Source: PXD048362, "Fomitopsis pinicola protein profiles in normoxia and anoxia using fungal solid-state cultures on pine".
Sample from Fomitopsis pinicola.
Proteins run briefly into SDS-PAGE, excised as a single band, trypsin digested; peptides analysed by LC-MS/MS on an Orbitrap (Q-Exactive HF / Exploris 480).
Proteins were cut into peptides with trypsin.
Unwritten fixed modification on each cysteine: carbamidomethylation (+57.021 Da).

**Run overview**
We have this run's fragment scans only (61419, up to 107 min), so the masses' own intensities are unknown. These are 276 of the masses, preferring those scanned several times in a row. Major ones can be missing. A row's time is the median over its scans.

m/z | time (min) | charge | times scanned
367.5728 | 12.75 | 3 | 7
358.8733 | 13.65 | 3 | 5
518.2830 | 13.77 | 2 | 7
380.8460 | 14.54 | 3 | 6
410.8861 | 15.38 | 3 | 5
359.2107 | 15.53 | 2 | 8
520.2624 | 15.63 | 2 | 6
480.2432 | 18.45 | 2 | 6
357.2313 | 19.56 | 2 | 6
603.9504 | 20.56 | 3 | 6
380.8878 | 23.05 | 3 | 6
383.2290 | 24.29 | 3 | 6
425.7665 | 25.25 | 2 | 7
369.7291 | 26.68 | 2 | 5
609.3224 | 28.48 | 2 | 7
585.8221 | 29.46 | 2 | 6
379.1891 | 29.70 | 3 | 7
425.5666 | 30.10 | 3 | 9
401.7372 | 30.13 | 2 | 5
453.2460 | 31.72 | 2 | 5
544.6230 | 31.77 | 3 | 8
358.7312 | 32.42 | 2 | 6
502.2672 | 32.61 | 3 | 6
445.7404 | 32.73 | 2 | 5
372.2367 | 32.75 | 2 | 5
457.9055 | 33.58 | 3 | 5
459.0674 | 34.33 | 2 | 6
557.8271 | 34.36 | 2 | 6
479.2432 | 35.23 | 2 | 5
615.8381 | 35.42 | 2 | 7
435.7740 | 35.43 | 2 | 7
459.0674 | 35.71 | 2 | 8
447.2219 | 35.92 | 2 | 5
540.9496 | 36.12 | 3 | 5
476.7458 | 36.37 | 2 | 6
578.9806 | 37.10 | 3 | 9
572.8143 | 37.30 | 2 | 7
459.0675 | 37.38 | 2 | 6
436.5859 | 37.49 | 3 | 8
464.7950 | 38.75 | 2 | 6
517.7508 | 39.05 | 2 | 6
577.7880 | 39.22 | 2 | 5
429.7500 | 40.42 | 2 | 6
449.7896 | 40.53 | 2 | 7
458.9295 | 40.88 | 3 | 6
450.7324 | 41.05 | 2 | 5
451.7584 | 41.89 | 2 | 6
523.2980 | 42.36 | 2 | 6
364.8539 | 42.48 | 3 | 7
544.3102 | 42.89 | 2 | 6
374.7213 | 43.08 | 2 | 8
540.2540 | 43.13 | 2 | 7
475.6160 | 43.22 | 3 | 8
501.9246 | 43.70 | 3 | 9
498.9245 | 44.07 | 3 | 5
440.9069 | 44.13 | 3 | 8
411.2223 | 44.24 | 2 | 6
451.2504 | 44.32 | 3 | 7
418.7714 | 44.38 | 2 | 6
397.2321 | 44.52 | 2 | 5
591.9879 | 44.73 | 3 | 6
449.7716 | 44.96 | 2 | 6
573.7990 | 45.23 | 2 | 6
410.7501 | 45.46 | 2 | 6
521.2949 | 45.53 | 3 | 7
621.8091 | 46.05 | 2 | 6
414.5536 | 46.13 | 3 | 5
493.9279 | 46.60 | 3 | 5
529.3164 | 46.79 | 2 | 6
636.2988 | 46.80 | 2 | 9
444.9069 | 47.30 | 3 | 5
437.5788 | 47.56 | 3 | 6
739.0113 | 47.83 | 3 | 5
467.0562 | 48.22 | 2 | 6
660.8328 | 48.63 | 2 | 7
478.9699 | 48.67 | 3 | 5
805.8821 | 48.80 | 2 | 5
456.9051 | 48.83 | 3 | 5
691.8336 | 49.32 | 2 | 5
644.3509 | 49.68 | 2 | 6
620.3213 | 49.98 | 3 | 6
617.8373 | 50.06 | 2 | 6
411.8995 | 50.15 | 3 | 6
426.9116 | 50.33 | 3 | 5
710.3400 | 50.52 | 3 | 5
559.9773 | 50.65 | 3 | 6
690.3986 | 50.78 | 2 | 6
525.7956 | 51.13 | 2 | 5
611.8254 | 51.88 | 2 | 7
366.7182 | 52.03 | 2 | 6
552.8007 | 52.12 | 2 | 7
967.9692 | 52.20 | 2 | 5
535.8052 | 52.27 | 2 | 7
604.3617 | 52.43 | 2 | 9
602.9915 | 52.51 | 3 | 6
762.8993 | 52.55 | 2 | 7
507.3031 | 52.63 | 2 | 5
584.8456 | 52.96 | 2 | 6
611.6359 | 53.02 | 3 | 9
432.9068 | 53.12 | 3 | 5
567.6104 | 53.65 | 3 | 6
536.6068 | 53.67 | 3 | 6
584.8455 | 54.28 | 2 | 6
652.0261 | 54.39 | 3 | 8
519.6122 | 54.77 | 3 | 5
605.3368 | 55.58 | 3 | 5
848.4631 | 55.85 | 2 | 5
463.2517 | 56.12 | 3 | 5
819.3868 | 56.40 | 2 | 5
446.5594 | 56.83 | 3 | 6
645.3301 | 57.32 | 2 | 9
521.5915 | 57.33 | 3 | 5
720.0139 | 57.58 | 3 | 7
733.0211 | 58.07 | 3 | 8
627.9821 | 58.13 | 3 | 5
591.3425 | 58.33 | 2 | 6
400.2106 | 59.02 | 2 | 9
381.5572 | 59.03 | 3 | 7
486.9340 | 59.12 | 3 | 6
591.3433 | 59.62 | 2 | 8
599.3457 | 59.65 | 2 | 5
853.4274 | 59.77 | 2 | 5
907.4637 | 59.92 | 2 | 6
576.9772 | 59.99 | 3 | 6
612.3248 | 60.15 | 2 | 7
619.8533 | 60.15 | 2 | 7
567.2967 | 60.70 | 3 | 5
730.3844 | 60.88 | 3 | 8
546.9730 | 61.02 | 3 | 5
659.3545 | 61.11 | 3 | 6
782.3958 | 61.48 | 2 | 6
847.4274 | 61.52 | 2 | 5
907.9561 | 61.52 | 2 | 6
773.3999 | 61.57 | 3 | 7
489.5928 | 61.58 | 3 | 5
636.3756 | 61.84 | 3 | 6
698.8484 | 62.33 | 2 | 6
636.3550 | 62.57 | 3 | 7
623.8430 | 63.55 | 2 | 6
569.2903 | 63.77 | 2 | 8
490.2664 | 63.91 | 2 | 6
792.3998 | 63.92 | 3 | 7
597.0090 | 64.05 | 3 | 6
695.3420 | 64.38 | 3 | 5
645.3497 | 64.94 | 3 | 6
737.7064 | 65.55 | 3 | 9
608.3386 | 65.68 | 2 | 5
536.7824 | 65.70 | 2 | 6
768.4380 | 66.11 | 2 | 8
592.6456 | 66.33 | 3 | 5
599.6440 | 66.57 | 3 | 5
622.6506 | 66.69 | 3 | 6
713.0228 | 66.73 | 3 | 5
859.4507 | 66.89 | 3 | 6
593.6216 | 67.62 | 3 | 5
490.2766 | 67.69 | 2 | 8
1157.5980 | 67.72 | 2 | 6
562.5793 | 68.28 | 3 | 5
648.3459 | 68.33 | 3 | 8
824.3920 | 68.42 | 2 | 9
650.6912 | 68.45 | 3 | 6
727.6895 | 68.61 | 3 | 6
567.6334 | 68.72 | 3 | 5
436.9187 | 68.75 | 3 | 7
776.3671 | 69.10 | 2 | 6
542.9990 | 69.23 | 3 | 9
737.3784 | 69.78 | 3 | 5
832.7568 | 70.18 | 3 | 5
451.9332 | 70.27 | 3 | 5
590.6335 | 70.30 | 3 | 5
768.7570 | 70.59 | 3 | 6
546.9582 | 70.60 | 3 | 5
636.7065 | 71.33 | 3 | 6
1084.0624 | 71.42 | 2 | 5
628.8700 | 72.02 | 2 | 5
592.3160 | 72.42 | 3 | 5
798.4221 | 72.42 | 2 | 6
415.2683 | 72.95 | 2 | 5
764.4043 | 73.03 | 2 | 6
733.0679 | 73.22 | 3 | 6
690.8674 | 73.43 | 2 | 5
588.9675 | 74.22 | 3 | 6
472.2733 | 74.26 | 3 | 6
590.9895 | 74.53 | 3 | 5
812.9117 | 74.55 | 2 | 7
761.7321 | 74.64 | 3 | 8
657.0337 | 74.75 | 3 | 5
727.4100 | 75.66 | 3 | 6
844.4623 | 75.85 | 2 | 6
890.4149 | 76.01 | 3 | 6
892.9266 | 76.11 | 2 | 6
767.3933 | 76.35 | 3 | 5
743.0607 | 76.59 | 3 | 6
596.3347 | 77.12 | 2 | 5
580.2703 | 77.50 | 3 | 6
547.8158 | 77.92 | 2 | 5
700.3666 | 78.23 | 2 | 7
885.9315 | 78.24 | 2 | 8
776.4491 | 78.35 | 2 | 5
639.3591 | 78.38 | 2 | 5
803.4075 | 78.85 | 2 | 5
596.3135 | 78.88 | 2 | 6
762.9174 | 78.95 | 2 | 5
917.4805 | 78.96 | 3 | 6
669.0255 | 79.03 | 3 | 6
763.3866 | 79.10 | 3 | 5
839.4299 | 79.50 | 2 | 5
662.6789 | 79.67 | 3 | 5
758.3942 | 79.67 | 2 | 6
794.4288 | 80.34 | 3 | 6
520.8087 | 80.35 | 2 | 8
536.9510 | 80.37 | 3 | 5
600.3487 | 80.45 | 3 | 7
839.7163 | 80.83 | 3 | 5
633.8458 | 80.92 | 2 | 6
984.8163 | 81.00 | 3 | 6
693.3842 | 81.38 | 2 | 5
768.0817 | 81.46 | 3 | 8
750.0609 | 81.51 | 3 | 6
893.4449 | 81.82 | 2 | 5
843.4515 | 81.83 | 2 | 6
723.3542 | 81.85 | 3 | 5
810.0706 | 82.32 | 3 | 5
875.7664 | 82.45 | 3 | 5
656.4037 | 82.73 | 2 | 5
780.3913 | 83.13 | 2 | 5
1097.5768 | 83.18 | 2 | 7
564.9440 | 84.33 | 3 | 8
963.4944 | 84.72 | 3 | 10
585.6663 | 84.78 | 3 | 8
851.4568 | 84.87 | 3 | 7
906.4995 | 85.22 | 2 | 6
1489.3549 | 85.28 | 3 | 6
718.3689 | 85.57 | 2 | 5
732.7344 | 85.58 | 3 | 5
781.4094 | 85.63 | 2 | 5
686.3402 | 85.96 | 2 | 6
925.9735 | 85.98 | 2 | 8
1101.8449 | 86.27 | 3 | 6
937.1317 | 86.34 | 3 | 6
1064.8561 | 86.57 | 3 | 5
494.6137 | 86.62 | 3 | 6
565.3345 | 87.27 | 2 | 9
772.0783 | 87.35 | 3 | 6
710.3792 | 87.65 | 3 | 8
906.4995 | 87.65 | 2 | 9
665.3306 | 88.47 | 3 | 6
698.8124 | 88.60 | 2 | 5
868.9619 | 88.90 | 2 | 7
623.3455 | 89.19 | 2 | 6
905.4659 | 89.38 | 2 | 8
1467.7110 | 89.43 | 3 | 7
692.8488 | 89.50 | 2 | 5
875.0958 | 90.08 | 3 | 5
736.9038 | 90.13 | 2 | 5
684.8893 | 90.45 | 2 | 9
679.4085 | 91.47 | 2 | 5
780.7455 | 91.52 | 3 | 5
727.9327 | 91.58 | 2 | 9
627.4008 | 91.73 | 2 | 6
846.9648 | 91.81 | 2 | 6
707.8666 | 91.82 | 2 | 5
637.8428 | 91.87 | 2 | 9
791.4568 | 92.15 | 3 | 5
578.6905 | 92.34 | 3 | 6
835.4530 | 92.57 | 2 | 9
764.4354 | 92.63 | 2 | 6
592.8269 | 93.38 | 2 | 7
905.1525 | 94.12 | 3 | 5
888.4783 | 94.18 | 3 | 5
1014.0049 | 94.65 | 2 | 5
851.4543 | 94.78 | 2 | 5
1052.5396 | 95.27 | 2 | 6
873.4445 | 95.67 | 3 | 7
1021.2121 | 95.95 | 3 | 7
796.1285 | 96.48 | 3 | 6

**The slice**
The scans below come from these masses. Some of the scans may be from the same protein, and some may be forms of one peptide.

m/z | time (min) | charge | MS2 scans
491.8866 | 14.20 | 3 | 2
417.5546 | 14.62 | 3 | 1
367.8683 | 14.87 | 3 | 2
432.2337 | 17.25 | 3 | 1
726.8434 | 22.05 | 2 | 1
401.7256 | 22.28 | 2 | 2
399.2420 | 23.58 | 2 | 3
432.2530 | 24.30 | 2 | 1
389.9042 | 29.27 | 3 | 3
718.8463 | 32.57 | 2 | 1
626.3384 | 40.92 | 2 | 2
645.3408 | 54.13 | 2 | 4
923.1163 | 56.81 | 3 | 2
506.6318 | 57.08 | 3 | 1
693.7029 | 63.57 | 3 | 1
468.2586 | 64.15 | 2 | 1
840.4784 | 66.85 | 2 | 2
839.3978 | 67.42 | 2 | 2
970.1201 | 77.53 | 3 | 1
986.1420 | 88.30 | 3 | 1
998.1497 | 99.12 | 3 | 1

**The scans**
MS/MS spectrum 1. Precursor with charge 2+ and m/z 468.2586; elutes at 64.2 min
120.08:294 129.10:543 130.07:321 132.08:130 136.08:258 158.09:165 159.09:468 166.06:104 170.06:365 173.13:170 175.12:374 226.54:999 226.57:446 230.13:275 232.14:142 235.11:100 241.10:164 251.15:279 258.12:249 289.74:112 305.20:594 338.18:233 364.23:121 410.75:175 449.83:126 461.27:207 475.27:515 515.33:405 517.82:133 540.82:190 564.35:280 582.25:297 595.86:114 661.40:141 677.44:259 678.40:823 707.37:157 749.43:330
Identified fragments: y1 at 175.12 | y2 at 232.14 | y5 at 515.33 | y6 at 678.40 | y7 at 749.43 | b2 at 258.12 | y1-NH3 at 158.09 | a2 at 230.13 | Imm-Y at 136.08 | Imm-W at 159.09
Leading candidate: WAYGILGR
Estimated probability: 0.99

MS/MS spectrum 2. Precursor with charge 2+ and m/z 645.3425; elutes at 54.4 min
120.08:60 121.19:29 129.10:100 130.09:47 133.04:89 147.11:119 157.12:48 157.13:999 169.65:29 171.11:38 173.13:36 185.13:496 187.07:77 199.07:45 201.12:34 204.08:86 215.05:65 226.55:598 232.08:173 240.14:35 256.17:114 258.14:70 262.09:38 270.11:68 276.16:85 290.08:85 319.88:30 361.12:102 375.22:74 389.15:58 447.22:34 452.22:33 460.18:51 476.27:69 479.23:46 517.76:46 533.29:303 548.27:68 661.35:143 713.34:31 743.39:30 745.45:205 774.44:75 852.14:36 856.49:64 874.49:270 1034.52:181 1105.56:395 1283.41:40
Identified fragments: y1 at 147.11 | y2 at 276.16 | y3 at 375.22 | y4 at 476.27 | y5 at 533.29 | y7 at 745.45 | y8 at 874.49 | y9 at 1034.52 | y9^2 at 517.76 | y10 at 1105.56 | b2 at 185.13 | b3 at 256.17 | y1-H2O at 129.10 | y1-NH3 at 130.09 | y2-H2O at 258.14 | a2 at 157.13 | internal-LG at 171.11 | internal-TV-CO at 173.13 | internal-TV at 201.12 | internal-AC-CO at 204.08 | internal-AC at 232.08 | internal-CE-CO at 262.09 | internal-CE at 290.08 | internal-ACE at 361.12 | internal-CEV at 389.15 | internal-ACEV at 460.18 | Imm-C(cam) at 133.04
Leading candidate: AIACEVLGTVEK
Estimated probability: 0.99
Apparently also in the isolation window: EGLNTILTDNAK (2+, m/z 644.84): b2 at 187.07 | y4 at 447.22 | y5 at 548.27 | y6 at 661.35 | y7 at 774.44

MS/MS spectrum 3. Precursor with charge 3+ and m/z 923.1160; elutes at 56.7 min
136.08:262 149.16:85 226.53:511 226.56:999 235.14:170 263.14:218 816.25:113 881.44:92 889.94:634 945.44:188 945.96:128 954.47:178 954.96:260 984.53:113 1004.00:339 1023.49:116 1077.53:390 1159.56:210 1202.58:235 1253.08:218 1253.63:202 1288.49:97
Identified fragments: y16^2 at 889.94 | y17^2 at 954.47 | y18^2 at 1004.00 | y19^2 at 1077.53 | y21^2 at 1202.58 | b2 at 263.14 | y16-NH3^2 at 881.44 | y17-NH3^2 at 945.96 | a2 at 235.14 | Imm-Y at 136.08 | y17^2 isotope at 954.96
Leading candidate: VYTSYFVEPSNQRPDQTPIAPSDR
Estimated probability: 0.90

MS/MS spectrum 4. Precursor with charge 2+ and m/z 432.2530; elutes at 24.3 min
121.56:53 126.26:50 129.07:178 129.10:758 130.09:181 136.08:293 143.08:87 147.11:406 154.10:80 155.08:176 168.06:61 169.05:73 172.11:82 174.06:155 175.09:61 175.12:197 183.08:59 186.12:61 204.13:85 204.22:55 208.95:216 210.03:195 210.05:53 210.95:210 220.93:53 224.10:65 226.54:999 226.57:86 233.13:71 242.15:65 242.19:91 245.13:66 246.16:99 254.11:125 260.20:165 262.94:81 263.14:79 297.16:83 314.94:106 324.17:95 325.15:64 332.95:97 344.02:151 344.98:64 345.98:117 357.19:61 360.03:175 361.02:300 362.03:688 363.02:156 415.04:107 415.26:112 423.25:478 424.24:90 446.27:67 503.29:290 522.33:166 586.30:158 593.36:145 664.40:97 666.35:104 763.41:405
Identified fragments: y1 at 147.11 | y2 at 260.20 | y4 at 522.33 | y5 at 593.36 | y6 at 664.40 | y1-H2O at 129.10 | y1-NH3 at 130.09 | y2-H2O at 242.19 | b2-NH3 at 183.08 | b3-NH3 at 254.11 | b4-H2O at 324.17 | b4-NH3 at 325.15 | b6-H2O at 586.30 | a2 at 172.11 | precursor-H2O^2 at 423.25 | Imm-Y at 136.08
Leading candidate: QAAAVYLK
Estimated probability: 0.90

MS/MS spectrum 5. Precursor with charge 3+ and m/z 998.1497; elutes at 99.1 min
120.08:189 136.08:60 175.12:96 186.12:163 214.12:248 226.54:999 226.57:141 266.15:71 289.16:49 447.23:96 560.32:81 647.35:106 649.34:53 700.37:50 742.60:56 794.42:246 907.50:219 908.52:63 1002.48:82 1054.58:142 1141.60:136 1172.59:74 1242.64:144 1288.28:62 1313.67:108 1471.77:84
Identified fragments: y1 at 175.12 | y2 at 289.16 | y4 at 447.23 | y5 at 560.32 | y6 at 647.35 | y7 at 794.42 | y8 at 907.50 | y9 at 1054.58 | y10 at 1141.60 | y11 at 1242.64 | y12 at 1313.67 | y14 at 1471.77 | b2 at 214.12 | a2 at 186.12 | Imm-F at 120.08 | Imm-Y at 136.08
Leading candidate: NVIDEYENFNSPVSAATSFLFSLASNR
Estimated probability: 0.50
Runners-up: NVIDEYENFNSPVSAATSFLFSIASNR - 0.50

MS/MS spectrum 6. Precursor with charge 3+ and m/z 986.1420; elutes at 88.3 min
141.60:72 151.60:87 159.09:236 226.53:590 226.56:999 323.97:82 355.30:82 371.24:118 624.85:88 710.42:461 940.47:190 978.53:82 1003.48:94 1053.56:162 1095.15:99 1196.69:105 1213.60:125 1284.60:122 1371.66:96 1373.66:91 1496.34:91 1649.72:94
Identified fragments: y3 at 371.24 | y6 at 710.42 | y8 at 940.47 | y9 at 1053.56 | y10 at 1213.60 | y12 at 1371.66 | b23-H2O^2 at 1284.60 | Imm-W at 159.09
Leading candidate: WSSEELLGQHFTAVSACLDDPELPVR
Estimated probability: 0.60

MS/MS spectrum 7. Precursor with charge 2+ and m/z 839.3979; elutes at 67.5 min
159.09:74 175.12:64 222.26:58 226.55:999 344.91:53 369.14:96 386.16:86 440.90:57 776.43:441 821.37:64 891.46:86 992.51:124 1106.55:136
Identified fragments: y1 at 175.12 | y6 at 776.43 | y7 at 891.46 | y8 at 992.51 | y9 at 1106.55 | b3 at 386.16 | b3-NH3 at 369.14 | Imm-W at 159.09
Leading candidate: QEQWNTDPVEYIR
Estimated probability: 0.99

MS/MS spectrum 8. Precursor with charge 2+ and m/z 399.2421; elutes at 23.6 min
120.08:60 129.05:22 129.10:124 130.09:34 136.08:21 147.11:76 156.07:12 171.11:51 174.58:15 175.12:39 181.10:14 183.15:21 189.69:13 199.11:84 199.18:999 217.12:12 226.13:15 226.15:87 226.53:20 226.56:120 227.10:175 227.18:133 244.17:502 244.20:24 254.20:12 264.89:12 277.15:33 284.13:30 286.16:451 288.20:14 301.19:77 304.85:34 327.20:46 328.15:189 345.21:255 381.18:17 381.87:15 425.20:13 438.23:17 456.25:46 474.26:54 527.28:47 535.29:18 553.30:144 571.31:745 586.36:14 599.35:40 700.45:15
Identified fragments: y1 at 147.11 | y2 at 244.17 | y3 at 345.21 | y4 at 474.26 | y5 at 571.31 | y5^2 at 286.16 | b2 at 227.18 | y1-H2O at 129.10 | y1-NH3 at 130.09 | y2-H2O at 226.15 | y3-H2O at 327.20 | y4-H2O at 456.25 | y5-H2O at 553.30 | y5-H2O^2 at 277.15 | a2 at 199.18 | internal-TP-CO at 171.11 | internal-TP-H2O at 181.10 | internal-TP at 199.11 | internal-PE at 227.10 | internal-PET at 328.15 | internal-PETP at 425.20
Leading candidate: LIPETPK
Estimated probability: 0.99

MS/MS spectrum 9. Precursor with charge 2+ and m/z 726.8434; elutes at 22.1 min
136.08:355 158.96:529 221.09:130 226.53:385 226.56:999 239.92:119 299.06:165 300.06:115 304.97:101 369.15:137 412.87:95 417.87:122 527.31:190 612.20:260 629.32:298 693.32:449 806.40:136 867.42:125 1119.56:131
Identified fragments: y6 at 693.32 | y7 at 806.40 | b2 at 221.09 | y6-CH4SO at 629.32 | Imm-Y at 136.08
Leading candidate: YGNPSQLPSSM(+15.99)QK
Estimated probability: 0.90

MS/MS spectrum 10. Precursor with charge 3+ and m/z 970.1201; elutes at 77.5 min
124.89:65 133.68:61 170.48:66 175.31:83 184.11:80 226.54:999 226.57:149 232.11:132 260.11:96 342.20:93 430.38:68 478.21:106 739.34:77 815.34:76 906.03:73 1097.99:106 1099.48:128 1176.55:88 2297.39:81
Identified fragments: y4 at 478.21 | y11 at 1176.55 | y15^2 at 815.34 | y20^2 at 1097.99 | b2 at 260.11 | a2 at 232.11 | internal-LLD at 342.20
Leading candidate: QMLLDIYTTSINSDHLGENDAVNGCK
Estimated probability: 0.60

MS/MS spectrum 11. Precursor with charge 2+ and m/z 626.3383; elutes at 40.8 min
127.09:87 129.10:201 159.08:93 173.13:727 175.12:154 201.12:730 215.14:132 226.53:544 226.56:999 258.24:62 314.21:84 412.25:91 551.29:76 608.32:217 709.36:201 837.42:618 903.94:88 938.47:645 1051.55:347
Identified fragments: y1 at 175.12 | y5 at 551.29 | y6 at 608.32 | y7 at 709.36 | y9 at 837.42 | y10 at 938.47 | y11 at 1051.55 | b2 at 201.12 | b3 at 314.21 | a2 at 173.13 | internal-TG at 159.08 | internal-LT at 215.14
Leading candidate: TVLTGATGGTAFR
Estimated probability: 0.99

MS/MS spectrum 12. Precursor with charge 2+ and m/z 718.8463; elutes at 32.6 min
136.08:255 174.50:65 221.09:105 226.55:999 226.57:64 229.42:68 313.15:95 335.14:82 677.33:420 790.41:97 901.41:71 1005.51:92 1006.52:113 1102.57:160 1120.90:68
Compared with scan 9, this peptide measures about 15.99 Da lighter. Recurring here: scan 9's b2. Moved by the same mass: that scan's y6 to 677.33, y7 to 790.41.
Identified fragments: y6 at 677.33 | y7 at 790.41 | y9 at 1005.51 | y10 at 1102.57 | b2 at 221.09 | b3 at 335.14 | internal-PSQ at 313.15 | Imm-Y at 136.08 | y9 isotope at 1006.52
Leading candidate: YGNPSQLPSSMQK
Estimated probability: 0.90

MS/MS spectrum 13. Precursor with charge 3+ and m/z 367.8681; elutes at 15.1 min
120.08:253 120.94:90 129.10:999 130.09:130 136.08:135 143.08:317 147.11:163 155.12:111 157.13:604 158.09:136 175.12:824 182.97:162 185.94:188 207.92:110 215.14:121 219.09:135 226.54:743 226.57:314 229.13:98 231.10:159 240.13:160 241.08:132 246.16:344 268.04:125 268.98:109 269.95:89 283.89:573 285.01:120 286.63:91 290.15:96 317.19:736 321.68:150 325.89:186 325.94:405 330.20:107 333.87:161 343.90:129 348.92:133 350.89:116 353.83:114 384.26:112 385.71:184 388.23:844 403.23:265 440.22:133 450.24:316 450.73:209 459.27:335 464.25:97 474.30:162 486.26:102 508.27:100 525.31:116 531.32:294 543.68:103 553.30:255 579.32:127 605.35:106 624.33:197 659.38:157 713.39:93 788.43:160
Identified fragments: y1 at 175.12 | y2 at 290.15 | y3 at 403.23 | y4 at 531.32 | y5 at 659.38 | y5^2 at 330.20 | y6 at 788.43 | b8^2 at 464.25 | y1-NH3 at 158.09 | y5-NH3^2 at 321.68 | y6-H2O^2 at 385.71 | y7-H2O^2 at 450.24 | a2 at 157.13
Leading candidate: ALEEQKLDR
Estimated probability: 0.99

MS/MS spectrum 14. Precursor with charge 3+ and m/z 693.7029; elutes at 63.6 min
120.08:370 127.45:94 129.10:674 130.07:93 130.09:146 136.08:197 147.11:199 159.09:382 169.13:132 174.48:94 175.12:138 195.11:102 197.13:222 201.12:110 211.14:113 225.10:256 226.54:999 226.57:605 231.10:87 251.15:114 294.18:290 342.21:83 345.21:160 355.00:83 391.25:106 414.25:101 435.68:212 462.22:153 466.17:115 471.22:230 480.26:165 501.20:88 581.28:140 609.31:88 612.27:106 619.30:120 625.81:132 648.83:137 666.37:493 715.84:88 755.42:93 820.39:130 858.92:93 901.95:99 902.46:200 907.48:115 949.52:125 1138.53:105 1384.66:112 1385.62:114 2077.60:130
Identified fragments: none made
Leading candidate: unidentified

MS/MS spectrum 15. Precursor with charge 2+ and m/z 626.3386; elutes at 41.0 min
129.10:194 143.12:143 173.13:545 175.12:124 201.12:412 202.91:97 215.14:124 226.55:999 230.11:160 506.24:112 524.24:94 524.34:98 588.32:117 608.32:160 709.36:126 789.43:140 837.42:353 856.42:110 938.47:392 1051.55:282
The same precursor as scan 11 and at about the same time. Recurring here: scan 11's b2, y1, y6, y7, y9, y10 and y11.
Identified fragments: y1 at 175.12 | y6 at 608.32 | y7 at 709.36 | y9 at 837.42 | y10 at 938.47 | y11 at 1051.55 | b2 at 201.12 | a2 at 173.13 | internal-LT at 215.14 | internal-TGA at 230.11
Leading candidate: TVLTGATGGTAFR
Estimated probability: 0.99

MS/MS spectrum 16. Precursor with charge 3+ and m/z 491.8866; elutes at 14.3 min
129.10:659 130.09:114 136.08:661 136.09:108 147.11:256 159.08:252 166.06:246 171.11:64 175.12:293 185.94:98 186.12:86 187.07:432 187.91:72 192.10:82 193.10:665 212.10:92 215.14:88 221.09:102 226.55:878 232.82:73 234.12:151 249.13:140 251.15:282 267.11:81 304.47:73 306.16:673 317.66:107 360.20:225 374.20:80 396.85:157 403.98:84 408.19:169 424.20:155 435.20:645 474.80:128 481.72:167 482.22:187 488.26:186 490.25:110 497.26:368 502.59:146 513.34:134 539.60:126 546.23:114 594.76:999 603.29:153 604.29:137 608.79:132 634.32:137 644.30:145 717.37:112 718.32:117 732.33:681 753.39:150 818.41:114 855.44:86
Identified fragments: y1 at 175.12 | y6^2 at 424.20 | y7^2 at 481.72 | y8^2 at 546.23 | y9^2 at 594.76 | y9^3 at 396.85 | y10^2 at 644.30 | b2 at 187.07 | a2 at 159.08 | y7^2 isotope at 482.22
Leading candidate: DAVPEDEEERER
Estimated probability: 0.99

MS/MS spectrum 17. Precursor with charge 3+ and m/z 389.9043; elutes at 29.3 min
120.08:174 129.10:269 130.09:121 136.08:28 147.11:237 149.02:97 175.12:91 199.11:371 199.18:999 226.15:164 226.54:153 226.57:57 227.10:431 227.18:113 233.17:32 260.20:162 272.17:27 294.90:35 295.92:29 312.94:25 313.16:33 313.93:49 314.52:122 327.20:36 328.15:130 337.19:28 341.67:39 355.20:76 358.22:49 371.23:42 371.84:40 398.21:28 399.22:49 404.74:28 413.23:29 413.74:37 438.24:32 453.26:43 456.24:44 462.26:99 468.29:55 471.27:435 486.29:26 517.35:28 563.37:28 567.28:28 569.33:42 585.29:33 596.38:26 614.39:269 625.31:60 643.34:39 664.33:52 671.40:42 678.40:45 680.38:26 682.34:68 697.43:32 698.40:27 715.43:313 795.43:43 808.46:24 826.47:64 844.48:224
Against scan 8, the neutral mass is about 370.22 Da heavier. Recurring here: that scan's b2 and y1. Moved by the same mass, divided by the ion's charge: scan 8's y2 to 614.39 (y5 here), y3 to 715.43 (y6 here), y4 to 844.48 (y7 here), y5^2 to 471.27 (y8^2 here).
Identified fragments: y1 at 147.11 | y2 at 260.20 | y5 at 614.39 | y6 at 715.43 | y6^2 at 358.22 | y7 at 844.48 | y8^2 at 471.27 | y8^3 at 314.52 | b2 at 227.18 | y1-H2O at 129.10 | y1-NH3 at 130.09 | y3-H2O at 371.23 | y5-H2O at 596.38 | y6-H2O at 697.43 | y7-H2O at 826.47 | y7-H2O^2 at 413.74 | y8-H2O^2 at 462.26 | a2 at 199.18 | internal-TP at 199.11 | internal-PK at 226.15 | internal-PE at 227.10 | internal-TPK at 327.20 | internal-PET at 328.15 | internal-PKE at 355.20 | internal-ETPK at 456.24 | internal-PKEL at 468.29 | internal-PETPKE at 682.34
Leading candidate: LIPETPKELK
Estimated probability: 0.99

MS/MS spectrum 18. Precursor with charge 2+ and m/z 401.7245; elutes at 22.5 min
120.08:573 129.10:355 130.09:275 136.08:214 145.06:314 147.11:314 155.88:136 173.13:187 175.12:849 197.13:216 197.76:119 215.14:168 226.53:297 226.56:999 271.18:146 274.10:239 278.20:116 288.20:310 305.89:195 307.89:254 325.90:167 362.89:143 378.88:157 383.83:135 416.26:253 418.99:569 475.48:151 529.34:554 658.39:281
Identified fragments: y1 at 175.12 | y2 at 288.20 | y3 at 416.26 | y4 at 529.34 | y5 at 658.39 | b2 at 145.06 | b3 at 274.10
Leading candidate: SGELQIR
Estimated probability: 0.99

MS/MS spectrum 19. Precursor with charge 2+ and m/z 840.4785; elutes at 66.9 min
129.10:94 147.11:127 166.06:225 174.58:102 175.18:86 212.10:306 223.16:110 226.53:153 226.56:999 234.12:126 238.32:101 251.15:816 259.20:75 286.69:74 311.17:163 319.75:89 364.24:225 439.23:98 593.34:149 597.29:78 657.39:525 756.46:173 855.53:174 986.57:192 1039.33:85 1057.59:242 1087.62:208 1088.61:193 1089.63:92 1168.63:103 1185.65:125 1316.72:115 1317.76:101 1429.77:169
Identified fragments: y1 at 147.11 | y10 at 1087.62 | y13 at 1316.72 | b2 at 251.15 | b3 at 364.24 | b6 at 593.34 | y1-H2O at 129.10 | a2 at 223.16
Leading candidate: IHISAAPGQDALFVIK
Estimated probability: 0.90

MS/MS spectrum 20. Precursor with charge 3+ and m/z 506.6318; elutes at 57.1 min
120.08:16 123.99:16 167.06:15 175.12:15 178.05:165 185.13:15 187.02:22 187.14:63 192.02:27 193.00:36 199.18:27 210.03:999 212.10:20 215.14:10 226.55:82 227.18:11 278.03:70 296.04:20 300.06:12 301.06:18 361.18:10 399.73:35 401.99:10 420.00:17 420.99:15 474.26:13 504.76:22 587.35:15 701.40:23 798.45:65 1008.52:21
Identified fragments: y1 at 175.12 | y10 at 1008.52 | y10^2 at 504.76 | b2 at 227.18 | a2 at 199.18
Leading candidate: LILAVPASLSHGPSR
Estimated probability: 0.60
Apparently also in the isolation window: TIPNLLADR (2+, m/z 506.79): b2 at 215.14 | y3 at 361.18 | y4 at 474.26 | y5 at 587.35 | y6 at 701.40 | y7 at 798.45

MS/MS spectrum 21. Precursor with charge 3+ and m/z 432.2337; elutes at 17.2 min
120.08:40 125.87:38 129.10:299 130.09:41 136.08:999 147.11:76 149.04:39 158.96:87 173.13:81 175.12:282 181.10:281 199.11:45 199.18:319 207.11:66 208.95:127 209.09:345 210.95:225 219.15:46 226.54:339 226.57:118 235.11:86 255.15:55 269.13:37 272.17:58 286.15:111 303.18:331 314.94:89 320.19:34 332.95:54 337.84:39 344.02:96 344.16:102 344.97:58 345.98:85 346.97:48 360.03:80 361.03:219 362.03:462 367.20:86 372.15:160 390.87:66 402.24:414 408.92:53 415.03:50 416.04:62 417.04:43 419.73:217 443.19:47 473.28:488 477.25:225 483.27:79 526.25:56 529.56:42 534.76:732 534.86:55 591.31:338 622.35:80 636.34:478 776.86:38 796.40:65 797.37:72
Identified fragments: y1 at 175.12 | y2 at 272.17 | y4 at 483.27 | y5^2 at 320.19 | y7^2 at 419.73 | y8^2 at 477.25 | y9^2 at 534.76 | y10^2 at 591.31 | y2-NH3 at 255.15 | y9-NH3^2 at 526.25 | a2 at 199.18
Leading candidate: LIDDAQRPNPR
Estimated probability: 0.99

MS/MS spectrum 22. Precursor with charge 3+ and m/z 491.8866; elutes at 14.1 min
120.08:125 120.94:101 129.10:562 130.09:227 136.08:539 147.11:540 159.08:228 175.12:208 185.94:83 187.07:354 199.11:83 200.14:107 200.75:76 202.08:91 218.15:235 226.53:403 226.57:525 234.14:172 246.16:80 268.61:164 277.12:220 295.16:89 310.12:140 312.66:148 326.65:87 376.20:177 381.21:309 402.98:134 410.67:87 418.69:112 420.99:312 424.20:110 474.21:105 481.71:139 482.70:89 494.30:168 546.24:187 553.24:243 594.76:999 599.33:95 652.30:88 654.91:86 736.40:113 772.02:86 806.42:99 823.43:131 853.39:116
The same precursor as scan 16 and at about the same time. Shared peaks include scan 16's b2, y1, y6^2, y7^2, y8^2 and y9^2.
Identified fragments: y1 at 175.12 | y4^2 at 295.16 | y6^2 at 424.20 | y7^2 at 481.71 | y8^2 at 546.24 | y9^2 at 594.76 | b2 at 187.07 | a2 at 159.08
Leading candidate: DAVPEDEEERER
Estimated probability: 0.99

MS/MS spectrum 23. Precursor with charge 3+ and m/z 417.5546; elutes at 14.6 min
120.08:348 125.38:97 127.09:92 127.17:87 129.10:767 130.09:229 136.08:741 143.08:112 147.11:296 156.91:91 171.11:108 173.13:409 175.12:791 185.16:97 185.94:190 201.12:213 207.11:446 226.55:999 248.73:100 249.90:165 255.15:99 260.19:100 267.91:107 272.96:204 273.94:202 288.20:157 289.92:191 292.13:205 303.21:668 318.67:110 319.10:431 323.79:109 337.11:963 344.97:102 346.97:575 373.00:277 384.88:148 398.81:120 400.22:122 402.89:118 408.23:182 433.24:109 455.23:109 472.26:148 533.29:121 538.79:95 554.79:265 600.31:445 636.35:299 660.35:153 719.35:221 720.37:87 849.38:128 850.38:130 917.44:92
Identified fragments: none made
Leading candidate: unidentified

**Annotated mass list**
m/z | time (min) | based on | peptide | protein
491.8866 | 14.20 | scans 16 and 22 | DAVPEDEEERER | Importin N-terminal domain-containing protein (S8FW71)
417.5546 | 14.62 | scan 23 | unknown | -
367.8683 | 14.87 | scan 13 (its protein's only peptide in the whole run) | ALEEQKLDR | Asparagine--tRNA ligase, mitochondrial (S8DY34) (rests on one peptide)
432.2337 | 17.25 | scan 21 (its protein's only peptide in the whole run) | LIDDAQRPNPR | Mitochondrial tricarboxylate transporter (S8E7D6) (rests on one peptide)
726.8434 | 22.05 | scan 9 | YGNPSQLPSSM(+15.99)QK | Importin N-terminal domain-containing protein (S8FW71)
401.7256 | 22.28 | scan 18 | SGELQIR | Importin N-terminal domain-containing protein (S8FW71)
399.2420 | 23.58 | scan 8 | LIPETPK | Uncharacterized protein (S8EDJ6)
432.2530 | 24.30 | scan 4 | QAAAVYLK | Importin N-terminal domain-containing protein (S8FW71)
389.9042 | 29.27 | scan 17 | LIPETPKELK | Uncharacterized protein (S8EDJ6)
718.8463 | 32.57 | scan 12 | YGNPSQLPSSMQK | Importin N-terminal domain-containing protein (S8FW71)
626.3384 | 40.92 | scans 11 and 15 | TVLTGATGGTAFR | Uncharacterized protein (S8EDJ6)
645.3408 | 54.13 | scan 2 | AIACEVLGTVEK | Importin N-terminal domain-containing protein (S8FW71)
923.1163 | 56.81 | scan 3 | VYTSYFVEPSNQRPDQTPIAPSDR | Importin N-terminal domain-containing protein (S8FW71)
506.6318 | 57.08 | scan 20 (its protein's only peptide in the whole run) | LILAVPASLSHGPSR (uncertain) | Cleavage and polyadenylation specificity factor subunit 2 (A0A165SVA2), if the peptide is right (rests on one peptide)
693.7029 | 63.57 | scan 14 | unknown | -
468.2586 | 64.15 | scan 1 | WAYGILGR | Importin N-terminal domain-containing protein (S8FW71)
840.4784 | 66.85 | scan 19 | IHISAAPGQDALFVIK | Uncharacterized protein (S8EDJ6)
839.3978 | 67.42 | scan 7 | QEQWNTDPVEYIR | Importin N-terminal domain-containing protein (S8FW71)
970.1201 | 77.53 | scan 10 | QMLLDIYTTSINSDHLGENDAVNGCK (uncertain) | Importin N-terminal domain-containing protein (S8FW71), if the peptide is right
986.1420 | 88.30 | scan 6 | WSSEELLGQHFTAVSACLDDPELPVR (uncertain) | Importin N-terminal domain-containing protein (S8FW71), if the peptide is right
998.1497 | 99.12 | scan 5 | NVIDEYENFNSPVSAATSFLFSLASNR (I or L uncertain) | Importin N-terminal domain-containing protein (S8FW71)

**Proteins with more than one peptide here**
- Scans 1, 2, 3, 4, 5, 7, 9, 12, 16, 18 and 22: 9 peptides of Importin N-terminal domain-containing protein (FOMPIDRAFT_1139559, S8FW71, Fomitopsis schrenkii). These scans cover residues 23-29, 56-63, 66-89, 247-258, 267-274, 279-291, 374-413 and 483-494 of its 1042 residues. Scans 6 and 10 may belong here too.
- Scans 8, 11, 15, 17 and 19: 4 peptides of Uncharacterized protein (FOMPIDRAFT_1023367, S8EDJ6, Fomitopsis schrenkii). These scans cover residues 27-36, 89-101 and 164-179 of its 186 residues.